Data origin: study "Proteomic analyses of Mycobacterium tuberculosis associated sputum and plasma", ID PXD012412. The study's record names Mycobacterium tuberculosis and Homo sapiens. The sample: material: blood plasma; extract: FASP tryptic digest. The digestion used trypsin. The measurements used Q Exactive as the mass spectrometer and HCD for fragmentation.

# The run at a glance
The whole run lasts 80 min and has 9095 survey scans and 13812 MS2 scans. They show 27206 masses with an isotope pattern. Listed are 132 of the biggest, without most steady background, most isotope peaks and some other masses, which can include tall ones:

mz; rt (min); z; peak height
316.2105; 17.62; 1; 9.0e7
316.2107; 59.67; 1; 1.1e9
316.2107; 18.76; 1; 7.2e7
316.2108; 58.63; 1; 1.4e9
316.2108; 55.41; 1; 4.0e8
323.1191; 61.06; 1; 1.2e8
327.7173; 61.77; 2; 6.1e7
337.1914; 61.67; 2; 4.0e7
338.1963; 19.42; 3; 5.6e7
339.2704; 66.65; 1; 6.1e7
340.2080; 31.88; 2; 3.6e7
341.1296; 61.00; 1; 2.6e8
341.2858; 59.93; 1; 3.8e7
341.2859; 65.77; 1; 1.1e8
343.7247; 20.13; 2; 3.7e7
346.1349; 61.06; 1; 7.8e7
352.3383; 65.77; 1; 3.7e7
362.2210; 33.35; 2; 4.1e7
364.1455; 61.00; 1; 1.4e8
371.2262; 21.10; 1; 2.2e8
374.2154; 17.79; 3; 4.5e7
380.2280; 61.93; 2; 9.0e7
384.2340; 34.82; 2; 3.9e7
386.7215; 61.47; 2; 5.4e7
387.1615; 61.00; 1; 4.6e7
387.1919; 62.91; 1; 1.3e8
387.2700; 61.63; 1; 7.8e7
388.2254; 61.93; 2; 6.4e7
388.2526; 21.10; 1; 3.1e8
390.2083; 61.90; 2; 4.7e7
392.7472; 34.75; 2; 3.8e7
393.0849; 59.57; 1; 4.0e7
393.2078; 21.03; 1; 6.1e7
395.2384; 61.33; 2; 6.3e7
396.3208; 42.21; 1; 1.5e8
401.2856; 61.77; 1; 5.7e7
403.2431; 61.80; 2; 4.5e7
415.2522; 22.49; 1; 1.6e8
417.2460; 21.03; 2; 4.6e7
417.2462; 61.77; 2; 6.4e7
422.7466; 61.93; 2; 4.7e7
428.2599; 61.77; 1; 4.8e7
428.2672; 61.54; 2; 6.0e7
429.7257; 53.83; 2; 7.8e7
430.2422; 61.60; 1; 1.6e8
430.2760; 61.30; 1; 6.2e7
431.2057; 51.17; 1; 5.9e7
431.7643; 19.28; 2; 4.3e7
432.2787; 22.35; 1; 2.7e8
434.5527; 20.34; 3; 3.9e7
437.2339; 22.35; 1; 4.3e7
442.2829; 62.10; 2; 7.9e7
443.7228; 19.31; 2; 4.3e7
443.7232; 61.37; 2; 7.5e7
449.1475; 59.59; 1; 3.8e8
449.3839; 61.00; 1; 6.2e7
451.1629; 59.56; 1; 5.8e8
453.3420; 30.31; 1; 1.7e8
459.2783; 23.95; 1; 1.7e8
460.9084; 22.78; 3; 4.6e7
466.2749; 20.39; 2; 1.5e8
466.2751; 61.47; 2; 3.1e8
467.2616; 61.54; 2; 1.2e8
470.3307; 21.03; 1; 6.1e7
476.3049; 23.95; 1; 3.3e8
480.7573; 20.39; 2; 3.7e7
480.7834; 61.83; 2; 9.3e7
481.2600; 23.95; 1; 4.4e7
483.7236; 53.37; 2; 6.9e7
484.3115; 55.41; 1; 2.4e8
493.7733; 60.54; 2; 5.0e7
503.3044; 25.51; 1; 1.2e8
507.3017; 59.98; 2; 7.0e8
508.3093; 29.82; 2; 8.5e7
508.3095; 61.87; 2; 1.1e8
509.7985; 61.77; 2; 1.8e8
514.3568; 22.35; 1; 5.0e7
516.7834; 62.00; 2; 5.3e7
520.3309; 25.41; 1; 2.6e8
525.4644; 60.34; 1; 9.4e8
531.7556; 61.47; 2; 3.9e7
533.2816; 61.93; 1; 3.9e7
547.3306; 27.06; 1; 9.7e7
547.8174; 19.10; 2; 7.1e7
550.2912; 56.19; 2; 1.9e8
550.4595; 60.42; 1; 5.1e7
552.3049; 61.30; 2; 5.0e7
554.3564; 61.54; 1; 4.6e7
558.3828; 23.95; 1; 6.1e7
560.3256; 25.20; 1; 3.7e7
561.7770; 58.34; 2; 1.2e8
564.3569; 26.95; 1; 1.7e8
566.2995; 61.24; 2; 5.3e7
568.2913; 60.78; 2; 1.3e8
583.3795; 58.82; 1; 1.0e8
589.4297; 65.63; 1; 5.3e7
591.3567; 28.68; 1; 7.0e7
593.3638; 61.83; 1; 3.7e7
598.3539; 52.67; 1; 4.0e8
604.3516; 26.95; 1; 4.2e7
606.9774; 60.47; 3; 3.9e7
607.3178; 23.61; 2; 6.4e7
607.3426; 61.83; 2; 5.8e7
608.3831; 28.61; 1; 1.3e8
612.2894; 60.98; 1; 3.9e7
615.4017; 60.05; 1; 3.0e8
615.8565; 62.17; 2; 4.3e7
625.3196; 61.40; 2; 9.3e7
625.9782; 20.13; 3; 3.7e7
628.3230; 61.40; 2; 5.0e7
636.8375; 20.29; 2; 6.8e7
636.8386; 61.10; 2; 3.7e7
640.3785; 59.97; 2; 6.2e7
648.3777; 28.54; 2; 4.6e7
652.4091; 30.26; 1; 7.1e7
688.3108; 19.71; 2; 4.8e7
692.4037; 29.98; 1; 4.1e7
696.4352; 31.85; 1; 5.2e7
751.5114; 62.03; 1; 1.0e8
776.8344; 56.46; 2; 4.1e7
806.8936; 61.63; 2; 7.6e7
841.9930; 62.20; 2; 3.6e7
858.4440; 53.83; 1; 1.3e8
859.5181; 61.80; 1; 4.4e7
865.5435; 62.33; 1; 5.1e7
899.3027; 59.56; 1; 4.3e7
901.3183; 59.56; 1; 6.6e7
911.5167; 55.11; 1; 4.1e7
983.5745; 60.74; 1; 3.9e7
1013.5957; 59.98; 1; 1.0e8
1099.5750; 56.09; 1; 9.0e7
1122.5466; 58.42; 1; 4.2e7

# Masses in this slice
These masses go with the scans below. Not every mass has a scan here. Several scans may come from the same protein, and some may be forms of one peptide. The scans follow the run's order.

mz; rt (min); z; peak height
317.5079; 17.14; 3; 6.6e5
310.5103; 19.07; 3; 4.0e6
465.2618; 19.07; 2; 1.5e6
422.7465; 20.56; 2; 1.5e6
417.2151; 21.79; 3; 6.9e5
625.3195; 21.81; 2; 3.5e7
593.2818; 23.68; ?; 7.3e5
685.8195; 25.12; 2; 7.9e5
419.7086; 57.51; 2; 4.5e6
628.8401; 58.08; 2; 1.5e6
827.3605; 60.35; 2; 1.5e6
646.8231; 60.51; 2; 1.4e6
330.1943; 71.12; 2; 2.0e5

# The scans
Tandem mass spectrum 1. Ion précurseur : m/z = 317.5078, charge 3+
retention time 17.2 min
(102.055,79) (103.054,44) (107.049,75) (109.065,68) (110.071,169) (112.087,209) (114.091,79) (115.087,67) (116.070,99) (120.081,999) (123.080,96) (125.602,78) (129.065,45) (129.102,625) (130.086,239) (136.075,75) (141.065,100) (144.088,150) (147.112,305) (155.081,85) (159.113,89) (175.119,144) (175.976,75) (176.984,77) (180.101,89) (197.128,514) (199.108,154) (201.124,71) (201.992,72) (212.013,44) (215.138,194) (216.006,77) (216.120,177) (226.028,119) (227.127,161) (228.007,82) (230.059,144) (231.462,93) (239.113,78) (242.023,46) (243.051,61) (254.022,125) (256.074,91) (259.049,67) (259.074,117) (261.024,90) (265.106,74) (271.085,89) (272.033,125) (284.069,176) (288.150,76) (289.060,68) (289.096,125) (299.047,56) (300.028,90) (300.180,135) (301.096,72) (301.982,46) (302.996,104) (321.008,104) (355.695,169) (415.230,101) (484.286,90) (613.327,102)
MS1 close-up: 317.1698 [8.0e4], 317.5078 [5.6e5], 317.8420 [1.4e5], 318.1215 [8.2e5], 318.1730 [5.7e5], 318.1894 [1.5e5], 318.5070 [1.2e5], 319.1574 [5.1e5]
Rank 1: FLM[+15.9949]KGPNK
Assignment confidence: 90%
Source protein: Complement factor H (CFH, P08603)
Matched peaks:
F immonium	120.081
y1-H2O	129.102
y1-NH3	130.086
y1	147.112
b5-H2O++	288.150
y4	415.230

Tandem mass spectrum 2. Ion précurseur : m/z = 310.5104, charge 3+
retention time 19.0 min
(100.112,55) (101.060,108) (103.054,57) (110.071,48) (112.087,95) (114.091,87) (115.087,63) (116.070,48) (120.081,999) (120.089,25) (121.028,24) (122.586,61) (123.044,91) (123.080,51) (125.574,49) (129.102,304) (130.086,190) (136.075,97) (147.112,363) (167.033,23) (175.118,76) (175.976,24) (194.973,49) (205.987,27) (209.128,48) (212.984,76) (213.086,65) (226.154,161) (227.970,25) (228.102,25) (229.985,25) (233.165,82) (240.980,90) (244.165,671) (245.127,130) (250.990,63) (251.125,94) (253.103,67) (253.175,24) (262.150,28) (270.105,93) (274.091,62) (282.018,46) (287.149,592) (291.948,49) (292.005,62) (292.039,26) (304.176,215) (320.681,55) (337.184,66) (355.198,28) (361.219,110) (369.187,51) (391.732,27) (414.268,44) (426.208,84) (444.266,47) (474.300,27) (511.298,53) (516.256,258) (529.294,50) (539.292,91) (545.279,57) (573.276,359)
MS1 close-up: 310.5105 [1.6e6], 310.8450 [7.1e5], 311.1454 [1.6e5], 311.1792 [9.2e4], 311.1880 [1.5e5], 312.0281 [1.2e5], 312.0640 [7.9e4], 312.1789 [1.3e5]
Rank 1: FRPDGLPK
Assignment confidence: 99%
Source protein: Serum amyloid A-4 protein (SAA4, P35542)
Matched peaks:
R-NH3 immonium	112.087
F immonium	120.081
y2++	122.586
y1-H2O	129.102
y1-NH3	130.086
y1	147.112
int. PD	213.086
y2-H2O	226.154
y2	244.165
int. PDG	270.105
b2-NH3	287.149
b2	304.176
int. RPD	369.187
y7++	391.732
y4	414.268
int. RPDG	426.208
b4	516.256
y5	529.294
a5	545.279
b5	573.276

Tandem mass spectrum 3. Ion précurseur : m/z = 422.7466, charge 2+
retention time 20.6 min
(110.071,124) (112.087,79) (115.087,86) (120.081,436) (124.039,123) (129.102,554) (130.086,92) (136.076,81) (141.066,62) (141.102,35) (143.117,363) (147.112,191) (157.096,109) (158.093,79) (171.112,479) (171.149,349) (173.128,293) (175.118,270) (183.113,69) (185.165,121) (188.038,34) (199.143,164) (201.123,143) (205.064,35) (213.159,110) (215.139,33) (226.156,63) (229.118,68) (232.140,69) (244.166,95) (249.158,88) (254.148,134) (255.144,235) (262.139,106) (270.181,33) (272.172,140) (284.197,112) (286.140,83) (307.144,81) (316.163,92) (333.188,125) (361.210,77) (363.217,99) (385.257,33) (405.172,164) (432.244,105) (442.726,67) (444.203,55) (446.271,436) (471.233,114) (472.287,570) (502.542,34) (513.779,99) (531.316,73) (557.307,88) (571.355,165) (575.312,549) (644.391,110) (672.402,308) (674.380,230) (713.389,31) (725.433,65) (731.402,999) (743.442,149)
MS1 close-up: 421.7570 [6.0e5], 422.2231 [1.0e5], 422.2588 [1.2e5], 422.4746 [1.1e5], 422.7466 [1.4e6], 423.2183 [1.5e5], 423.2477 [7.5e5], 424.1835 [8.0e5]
Rank 1: IGVELTGR
Assignment confidence: 99%
Source protein: Apolipoprotein B-100 (APOB, P04114)
Matched peaks:
R-NH3 immonium	112.087
a2	143.117
y1-NH3	158.093
b2	171.112
y1	175.118
y2	232.140
b3	270.181
int. GVE	286.140
y3-NH3	316.163
y3	333.188
y4	446.271
y5-H2O	557.307
y5	575.312
y6	674.380
y7-H2O	713.389
y7	731.402
Apparently also in the isolation window: VVLVAVDK, charge 2, m/z 421.77; its peaks: y1 147.112, b2 199.143, y2 262.139, y3 361.210, y4 432.244, y5 531.316, y6 644.391

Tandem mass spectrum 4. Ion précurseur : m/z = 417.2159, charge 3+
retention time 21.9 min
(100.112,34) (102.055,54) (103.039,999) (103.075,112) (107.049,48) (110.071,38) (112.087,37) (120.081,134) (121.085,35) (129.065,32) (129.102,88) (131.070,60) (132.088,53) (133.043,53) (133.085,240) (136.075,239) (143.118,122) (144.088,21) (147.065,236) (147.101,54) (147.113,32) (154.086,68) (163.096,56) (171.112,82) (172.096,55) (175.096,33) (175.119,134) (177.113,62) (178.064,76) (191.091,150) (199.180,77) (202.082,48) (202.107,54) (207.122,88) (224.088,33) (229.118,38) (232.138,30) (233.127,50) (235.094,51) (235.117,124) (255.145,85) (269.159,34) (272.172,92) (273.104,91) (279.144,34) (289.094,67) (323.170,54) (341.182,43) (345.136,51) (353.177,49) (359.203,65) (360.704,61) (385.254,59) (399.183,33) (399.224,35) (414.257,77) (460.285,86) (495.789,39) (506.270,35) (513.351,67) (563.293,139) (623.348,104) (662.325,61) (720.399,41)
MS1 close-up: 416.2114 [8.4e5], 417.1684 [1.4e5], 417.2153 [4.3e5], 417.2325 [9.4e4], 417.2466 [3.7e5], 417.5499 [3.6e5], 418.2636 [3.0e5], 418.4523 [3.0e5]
Rank 1: LIC[+57.0215]QATGFSPR
Assignment confidence: 90%
Source protein: Immunoglobulin heavy constant mu (IGHM, P01871) (or a close relative)
Matched peaks:
R-NH3 immonium	112.087
F immonium	120.081
F immonium 13C	121.085
C(cam) immonium	133.043
y1	175.119
a2	199.180
y2-NH3	255.145
y2	272.172
y3	359.203
y4	506.270
y5	563.293

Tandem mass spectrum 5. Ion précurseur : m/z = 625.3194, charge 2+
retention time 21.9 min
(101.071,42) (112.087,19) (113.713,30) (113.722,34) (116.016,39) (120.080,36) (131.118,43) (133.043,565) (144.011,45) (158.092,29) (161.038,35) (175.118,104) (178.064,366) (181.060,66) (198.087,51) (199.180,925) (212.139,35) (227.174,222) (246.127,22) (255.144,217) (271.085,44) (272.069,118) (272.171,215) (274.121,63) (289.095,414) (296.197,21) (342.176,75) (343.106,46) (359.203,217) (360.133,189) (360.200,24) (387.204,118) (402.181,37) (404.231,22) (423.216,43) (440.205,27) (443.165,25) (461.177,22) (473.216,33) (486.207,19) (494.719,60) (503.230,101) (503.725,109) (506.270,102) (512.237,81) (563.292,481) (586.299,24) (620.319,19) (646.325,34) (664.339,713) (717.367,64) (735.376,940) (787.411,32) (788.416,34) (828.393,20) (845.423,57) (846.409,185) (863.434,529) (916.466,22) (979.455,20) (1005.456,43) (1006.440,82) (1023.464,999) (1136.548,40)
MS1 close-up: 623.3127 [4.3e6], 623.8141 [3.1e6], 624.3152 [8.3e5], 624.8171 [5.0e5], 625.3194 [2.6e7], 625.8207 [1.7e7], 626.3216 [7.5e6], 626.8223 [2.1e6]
The same neutral mass as scan 4, in a different charge state and at about the same time. Recurring here: that scan's y1, y2, y3, y4 and y5.
Rank 1: LIC[+57.0215]QATGFSPR
Assignment confidence: 99%
Source protein: Immunoglobulin heavy constant mu (IGHM, P01871) (or a close relative)
Matched peaks:
Q immonium	101.071
R-NH3 immonium	112.087
F immonium	120.080
C(cam) immonium	133.043
y1-NH3	158.092
y1	175.118
a2	199.180
b2	227.174
int. IC[+57.0215]-CO	246.127
y2-NH3	255.144
y2	272.171
int. IC[+57.0215]	274.121
int. C[+57.0215]Q	289.095
y3-NH3	342.176
y3	359.203
int. C[+57.0215]QA	360.133
b3	387.204
int. IC[+57.0215]Q	402.181
y8-H2O++	423.216
int. C[+57.0215]QAT	461.177
int. IC[+57.0215]QA	473.216
y9-H2O++	503.230
y9-NH3++	503.725
y4	506.270
y9++	512.237
y5	563.292
b5	586.299
y6-H2O	646.325
y6	664.339
y7-H2O	717.367
y7	735.376
y8-H2O	845.423
y8-NH3	846.409
y8	863.434
y9-H2O	1005.456
y9-NH3	1006.440
y9	1023.464
y10	1136.548

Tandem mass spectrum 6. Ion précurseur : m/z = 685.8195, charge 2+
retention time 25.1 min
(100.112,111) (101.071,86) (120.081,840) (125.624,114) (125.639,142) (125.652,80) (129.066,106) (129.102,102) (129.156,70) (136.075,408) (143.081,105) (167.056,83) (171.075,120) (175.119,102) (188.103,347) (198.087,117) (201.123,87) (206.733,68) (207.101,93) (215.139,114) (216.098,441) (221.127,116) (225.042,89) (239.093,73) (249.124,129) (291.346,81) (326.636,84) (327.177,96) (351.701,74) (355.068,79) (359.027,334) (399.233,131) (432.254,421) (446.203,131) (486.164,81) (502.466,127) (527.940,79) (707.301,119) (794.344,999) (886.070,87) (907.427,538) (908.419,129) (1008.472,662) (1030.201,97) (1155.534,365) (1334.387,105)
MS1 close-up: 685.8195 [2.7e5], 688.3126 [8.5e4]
Rank 1: NTFTLSC[+57.0215]DGSLR
Assignment confidence: 99%
Source protein: Apolipoprotein B-100 (APOB, P04114)
Matched peaks:
F immonium	120.081
y1	175.119
a2	188.103
b2-H2O	198.087
int. LS	201.123
int. TL	215.139
b2	216.098
int. TF-CO	221.127
int. TF	249.124
y4	432.254
b4-H2O	446.203
y6	707.301
y7	794.344
y8	907.427
y9	1008.472
y10	1155.534

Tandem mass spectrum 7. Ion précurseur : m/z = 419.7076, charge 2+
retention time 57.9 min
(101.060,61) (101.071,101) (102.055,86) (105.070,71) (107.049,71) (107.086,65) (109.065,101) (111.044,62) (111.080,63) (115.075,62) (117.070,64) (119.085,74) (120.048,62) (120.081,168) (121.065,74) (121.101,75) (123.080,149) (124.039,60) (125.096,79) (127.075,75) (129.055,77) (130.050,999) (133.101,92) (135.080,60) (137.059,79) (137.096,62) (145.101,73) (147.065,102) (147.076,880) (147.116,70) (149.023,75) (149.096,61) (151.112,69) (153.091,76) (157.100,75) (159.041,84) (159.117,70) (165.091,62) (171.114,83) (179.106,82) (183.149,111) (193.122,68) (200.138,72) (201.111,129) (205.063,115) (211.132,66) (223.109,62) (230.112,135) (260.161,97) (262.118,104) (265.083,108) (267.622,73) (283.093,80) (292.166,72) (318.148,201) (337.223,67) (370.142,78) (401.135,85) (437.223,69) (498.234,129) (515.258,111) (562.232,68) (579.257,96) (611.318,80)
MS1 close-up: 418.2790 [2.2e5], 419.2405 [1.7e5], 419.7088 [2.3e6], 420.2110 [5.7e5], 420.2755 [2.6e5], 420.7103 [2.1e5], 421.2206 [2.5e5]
Rank 1: LGM[+15.9949]FNIQ
Assignment confidence: 95%
Source protein: Alpha-1-antitrypsin (SERPINA1, P01009)
Matched peaks:
Q immonium	101.071
F immonium	120.081
y1-NH3	130.050
y1	147.076
b2	171.114
y2	260.161
b3	318.148
b5-CH4SO	515.258
b5-NH3	562.232
b5	579.257

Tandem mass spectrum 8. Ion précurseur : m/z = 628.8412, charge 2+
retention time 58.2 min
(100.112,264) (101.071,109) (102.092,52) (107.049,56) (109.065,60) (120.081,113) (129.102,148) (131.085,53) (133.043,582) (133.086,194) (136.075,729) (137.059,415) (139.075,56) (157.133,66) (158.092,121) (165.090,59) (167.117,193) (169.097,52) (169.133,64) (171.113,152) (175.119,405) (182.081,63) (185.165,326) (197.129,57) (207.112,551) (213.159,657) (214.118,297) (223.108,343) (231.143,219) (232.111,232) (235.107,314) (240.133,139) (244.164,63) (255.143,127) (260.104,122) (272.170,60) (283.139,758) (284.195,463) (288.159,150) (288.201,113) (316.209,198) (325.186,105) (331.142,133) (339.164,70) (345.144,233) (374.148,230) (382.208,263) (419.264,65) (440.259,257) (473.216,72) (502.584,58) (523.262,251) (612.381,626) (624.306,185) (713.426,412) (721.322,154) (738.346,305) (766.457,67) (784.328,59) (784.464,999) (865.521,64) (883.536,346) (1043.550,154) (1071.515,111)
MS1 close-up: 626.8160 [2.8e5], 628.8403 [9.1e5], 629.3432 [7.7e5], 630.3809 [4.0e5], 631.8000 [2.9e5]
Rank 1: [+43.0058]-GLC[+57.0215]VATPVQLR
Assignment confidence: 85%
Source protein: Complement C4-B (C4B, P0C0L5) (or a close relative)
Matched peaks:
Q immonium	101.071
C(cam) immonium	133.043
y1-NH3	158.092
y1	175.119
b2	214.118
y2	288.201
int. PVQ	325.186
int. C[+57.0215]VA	331.142
b3	374.148
b4	473.216
y5	612.381
y6	713.426
y7-H2O	766.457
y7	784.464
y8-H2O	865.521
y8	883.536
y9	1043.550

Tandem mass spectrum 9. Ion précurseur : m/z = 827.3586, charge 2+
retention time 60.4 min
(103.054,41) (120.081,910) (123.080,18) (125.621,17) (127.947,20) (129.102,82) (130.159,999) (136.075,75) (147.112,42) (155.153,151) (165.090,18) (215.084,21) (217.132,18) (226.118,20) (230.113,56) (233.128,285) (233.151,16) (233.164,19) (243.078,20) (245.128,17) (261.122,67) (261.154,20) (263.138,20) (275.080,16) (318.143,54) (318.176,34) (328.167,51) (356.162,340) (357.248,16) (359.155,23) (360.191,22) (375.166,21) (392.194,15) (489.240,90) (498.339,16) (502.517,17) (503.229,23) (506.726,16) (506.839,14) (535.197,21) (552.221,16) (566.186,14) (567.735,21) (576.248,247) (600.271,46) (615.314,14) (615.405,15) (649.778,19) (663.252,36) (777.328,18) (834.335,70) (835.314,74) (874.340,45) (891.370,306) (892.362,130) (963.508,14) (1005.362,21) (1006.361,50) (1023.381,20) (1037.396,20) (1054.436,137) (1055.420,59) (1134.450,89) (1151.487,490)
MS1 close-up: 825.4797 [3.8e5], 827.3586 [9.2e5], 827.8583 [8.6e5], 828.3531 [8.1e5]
Rank 1: C[+39.9949]VLFPYGGC[+57.0215]QGNGNK
Assignment confidence: 75%
Source protein: Protein AMBP (AMBP, P02760), if the peptide is right
Matched peaks:
F immonium	120.081
y1-H2O	129.102
Y immonium	136.075
y1	147.112
a2	215.084
int. FP-CO	217.132
int. PY-CO	233.128
b2	243.078
int. FP	245.128
int. PY	261.122
y2	261.154
int. GGC[+57.0215]	275.080
int. PYG	318.143
y3	318.176
a3	328.167
b3	356.162
int. PYGG	375.166
y5	489.240
b4	503.229
int. PYGGC[+57.0215]	535.197
y11-NH3++	567.735
y11++	576.248
y6-NH3	600.271
y12++	649.778
int. PYGGC[+57.0215]Q	663.252
y7	777.328
y9-NH3	874.340
y9	891.370
y10-NH3	1037.396
y10	1054.436
y11-NH3	1134.450
y11	1151.487

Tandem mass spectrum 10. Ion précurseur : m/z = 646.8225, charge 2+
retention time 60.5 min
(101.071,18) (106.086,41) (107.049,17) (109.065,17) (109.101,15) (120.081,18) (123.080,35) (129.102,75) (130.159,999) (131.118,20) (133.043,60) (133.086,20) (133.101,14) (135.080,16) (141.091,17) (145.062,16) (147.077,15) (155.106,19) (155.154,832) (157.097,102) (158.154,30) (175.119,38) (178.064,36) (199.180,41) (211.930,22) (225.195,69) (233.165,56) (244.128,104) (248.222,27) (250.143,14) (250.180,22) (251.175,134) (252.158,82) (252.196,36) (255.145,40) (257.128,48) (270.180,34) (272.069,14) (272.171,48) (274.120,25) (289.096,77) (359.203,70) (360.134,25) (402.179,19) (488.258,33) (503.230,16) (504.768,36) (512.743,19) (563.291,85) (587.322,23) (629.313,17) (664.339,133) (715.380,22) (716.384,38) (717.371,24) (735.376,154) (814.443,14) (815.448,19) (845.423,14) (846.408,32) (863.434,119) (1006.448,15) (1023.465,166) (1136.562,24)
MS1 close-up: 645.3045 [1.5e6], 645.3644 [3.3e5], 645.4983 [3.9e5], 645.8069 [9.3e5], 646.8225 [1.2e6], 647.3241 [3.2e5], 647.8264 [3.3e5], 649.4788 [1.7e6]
Against scan 4, this peptide measures about 43.00 Da heavier. Recurring here: scan 4's y1, y2, y3 and y5.
Rank 1: [+43.0058]-LIC[+57.0215]QATGFSPR
Assignment confidence: 90%
Source protein: Immunoglobulin heavy constant mu (IGHM, P01871) (or a close relative)
Matched peaks:
Q immonium	101.071
F immonium	120.081
a1	129.102
C(cam) immonium	133.043
b1	157.097
y1	175.119
y2-NH3	255.145
b2	270.180
y2	272.171
y3	359.203
int. C[+57.0215]QA	360.134
int. IC[+57.0215]Q	402.179
y4-H2O	488.258
y9-H2O++	503.230
y5	563.291
y6	664.339
y7-H2O	717.371
y7	735.376
y8-H2O	845.423
y8-NH3	846.408
y8	863.434
y9	1023.465

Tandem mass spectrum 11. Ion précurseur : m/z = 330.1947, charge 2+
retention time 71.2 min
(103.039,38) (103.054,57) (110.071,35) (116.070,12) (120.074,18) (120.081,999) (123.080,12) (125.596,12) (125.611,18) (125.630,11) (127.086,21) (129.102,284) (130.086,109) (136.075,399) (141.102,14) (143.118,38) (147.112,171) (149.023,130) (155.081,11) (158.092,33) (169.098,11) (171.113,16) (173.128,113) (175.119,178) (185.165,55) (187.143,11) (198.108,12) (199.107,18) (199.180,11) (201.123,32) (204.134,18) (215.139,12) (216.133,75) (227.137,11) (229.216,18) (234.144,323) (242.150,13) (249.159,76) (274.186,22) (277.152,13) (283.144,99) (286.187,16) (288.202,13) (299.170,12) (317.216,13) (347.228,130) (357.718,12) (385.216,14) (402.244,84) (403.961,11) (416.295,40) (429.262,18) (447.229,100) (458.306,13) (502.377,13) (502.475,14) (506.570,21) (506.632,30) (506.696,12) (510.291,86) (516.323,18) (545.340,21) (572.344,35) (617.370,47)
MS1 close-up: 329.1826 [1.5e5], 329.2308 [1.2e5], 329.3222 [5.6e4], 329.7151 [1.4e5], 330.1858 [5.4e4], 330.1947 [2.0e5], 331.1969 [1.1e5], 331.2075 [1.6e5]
Rank 1: none found

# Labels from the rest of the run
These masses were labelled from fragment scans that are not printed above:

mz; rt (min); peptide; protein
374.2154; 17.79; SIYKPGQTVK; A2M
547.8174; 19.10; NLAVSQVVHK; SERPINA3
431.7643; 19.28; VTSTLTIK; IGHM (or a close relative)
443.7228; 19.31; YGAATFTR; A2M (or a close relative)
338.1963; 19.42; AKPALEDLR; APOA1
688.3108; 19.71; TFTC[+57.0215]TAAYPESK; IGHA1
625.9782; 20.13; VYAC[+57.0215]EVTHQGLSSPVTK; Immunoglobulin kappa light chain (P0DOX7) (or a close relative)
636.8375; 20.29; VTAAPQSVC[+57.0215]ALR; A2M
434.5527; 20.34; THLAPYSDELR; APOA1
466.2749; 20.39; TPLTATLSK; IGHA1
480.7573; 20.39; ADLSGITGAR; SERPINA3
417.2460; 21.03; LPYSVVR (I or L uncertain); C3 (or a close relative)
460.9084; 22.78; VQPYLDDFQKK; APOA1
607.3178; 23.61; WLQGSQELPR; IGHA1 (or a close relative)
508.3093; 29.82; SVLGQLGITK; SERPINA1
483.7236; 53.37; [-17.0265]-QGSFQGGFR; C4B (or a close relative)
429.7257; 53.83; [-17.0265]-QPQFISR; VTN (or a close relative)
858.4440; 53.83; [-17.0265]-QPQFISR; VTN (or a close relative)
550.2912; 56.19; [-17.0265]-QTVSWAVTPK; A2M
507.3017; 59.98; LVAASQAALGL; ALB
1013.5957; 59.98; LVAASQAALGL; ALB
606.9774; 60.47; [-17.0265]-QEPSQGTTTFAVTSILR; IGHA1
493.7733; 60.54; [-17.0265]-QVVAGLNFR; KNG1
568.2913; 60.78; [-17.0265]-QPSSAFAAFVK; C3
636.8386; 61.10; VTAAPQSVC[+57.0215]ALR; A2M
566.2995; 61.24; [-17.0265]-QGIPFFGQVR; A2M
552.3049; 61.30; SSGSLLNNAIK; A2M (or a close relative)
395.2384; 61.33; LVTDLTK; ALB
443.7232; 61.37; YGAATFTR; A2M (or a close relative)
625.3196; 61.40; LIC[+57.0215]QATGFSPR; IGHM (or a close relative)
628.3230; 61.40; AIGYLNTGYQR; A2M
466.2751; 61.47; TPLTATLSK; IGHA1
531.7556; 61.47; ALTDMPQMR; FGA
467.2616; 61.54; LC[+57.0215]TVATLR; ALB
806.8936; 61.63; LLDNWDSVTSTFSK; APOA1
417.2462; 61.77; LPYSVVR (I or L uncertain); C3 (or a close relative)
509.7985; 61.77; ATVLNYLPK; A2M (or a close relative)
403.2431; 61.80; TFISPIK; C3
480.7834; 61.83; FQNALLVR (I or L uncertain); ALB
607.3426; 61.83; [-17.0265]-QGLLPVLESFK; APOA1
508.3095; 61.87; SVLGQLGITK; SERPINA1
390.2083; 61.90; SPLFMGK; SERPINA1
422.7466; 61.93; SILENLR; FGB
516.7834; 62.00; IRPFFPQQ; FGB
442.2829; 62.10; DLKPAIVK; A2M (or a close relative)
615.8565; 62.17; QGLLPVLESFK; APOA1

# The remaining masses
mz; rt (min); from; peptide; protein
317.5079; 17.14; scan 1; FLM[+15.9949]KGPNK; CFH
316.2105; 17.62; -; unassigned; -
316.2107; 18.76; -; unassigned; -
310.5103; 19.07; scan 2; FRPDGLPK; SAA4
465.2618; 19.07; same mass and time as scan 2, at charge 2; FRPDGLPK; SAA4
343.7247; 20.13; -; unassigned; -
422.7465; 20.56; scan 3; IGVELTGR; APOB
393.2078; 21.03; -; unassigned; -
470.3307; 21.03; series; likely an ethoxylated polymer, in a series 44.026 Da apart in neutral mass; -
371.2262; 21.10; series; likely an ethoxylated polymer, in a series 44.026 Da apart in neutral mass; -
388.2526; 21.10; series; likely an ethoxylated polymer, in a series 44.026 Da apart in neutral mass; -
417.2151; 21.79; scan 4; LIC[+57.0215]QATGFSPR; IGHM (or a close relative)
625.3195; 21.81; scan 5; LIC[+57.0215]QATGFSPR; IGHM (or a close relative)
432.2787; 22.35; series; likely an ethoxylated polymer, in a series 44.026 Da apart in neutral mass; -
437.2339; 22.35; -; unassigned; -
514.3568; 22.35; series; likely an ethoxylated polymer, in a series 44.026 Da apart in neutral mass; -
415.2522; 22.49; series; likely an ethoxylated polymer, in a series 44.026 Da apart in neutral mass; -
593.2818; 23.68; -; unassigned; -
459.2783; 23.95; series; likely an ethoxylated polymer, in a series 44.026 Da apart in neutral mass; -
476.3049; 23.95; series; likely an ethoxylated polymer, in a series 44.026 Da apart in neutral mass; -
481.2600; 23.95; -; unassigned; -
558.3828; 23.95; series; likely an ethoxylated polymer, in a series 44.026 Da apart in neutral mass; -
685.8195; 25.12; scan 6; NTFTLSC[+57.0215]DGSLR; APOB
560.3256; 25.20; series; likely an ethoxylated polymer, in a series 44.026 Da apart in neutral mass; -
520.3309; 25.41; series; likely an ethoxylated polymer, in a series 44.026 Da apart in neutral mass; -
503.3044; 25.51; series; likely an ethoxylated polymer, in a series 44.026 Da apart in neutral mass; -
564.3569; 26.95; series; likely an ethoxylated polymer, in a series 44.026 Da apart in neutral mass; -
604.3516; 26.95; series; likely an ethoxylated polymer, in a series 44.026 Da apart in neutral mass; -
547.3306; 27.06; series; likely an ethoxylated polymer, in a series 44.026 Da apart in neutral mass; -
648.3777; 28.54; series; likely an ethoxylated polymer, in a series 44.026 Da apart in neutral mass; -
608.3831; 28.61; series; likely an ethoxylated polymer, in a series 44.026 Da apart in neutral mass; -
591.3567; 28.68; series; likely an ethoxylated polymer, in a series 44.026 Da apart in neutral mass; -
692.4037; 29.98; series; likely an ethoxylated polymer, in a series 44.026 Da apart in neutral mass; -
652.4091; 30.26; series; likely an ethoxylated polymer, in a series 44.026 Da apart in neutral mass; -
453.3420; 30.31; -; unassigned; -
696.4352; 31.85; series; likely an ethoxylated polymer, in a series 44.026 Da apart in neutral mass; -
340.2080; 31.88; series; likely an ethoxylated polymer, in a series 44.026 Da apart in neutral mass; -
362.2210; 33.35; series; likely an ethoxylated polymer, in a series 44.026 Da apart in neutral mass; -
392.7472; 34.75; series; likely an ethoxylated polymer, in a series 44.026 Da apart in neutral mass; -
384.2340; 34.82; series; likely an ethoxylated polymer, in a series 44.026 Da apart in neutral mass; -
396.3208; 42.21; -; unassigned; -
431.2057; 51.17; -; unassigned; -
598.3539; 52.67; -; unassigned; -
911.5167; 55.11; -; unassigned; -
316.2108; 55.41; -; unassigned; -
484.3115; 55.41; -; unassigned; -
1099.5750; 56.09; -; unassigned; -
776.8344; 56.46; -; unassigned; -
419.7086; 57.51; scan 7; LGM[+15.9949]FNIQ; SERPINA1
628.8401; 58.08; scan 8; [+43.0058]-GLC[+57.0215]VATPVQLR; C4B (or a close relative)
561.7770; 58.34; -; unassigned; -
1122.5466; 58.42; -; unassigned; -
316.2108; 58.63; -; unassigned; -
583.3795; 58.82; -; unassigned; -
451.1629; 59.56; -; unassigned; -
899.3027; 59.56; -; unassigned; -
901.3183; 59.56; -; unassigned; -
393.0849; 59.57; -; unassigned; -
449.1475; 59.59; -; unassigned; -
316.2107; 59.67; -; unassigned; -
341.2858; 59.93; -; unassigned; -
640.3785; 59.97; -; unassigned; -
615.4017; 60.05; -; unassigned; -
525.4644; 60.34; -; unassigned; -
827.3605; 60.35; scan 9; C[+39.9949]VLFPYGGC[+57.0215]QGNGNK (uncertain); AMBP, if the peptide is right
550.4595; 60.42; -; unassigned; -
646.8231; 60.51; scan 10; [+43.0058]-LIC[+57.0215]QATGFSPR; IGHM (or a close relative)
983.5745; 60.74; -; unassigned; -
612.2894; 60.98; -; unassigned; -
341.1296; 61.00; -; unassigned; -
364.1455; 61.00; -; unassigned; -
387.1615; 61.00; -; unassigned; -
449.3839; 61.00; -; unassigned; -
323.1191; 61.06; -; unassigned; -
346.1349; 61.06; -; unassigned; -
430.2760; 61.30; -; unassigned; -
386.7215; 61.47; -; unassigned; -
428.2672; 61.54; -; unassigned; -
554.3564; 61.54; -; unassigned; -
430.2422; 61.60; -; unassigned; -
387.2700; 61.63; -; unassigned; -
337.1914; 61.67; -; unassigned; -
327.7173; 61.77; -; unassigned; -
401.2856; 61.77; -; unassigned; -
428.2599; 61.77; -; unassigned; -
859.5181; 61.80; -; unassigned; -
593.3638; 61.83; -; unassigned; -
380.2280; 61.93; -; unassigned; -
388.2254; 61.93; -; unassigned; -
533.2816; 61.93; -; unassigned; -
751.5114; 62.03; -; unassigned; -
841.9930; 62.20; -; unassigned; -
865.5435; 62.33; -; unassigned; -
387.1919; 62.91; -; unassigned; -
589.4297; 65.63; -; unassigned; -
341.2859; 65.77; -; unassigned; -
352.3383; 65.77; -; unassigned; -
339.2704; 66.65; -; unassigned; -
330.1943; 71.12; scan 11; unassigned; -

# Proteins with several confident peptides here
- Scans 3 and 6: 2 peptides of Apolipoprotein B-100 (APOB, P04114). These scans cover residues 1416-1427 and 2005-2012 of its 4563 residues.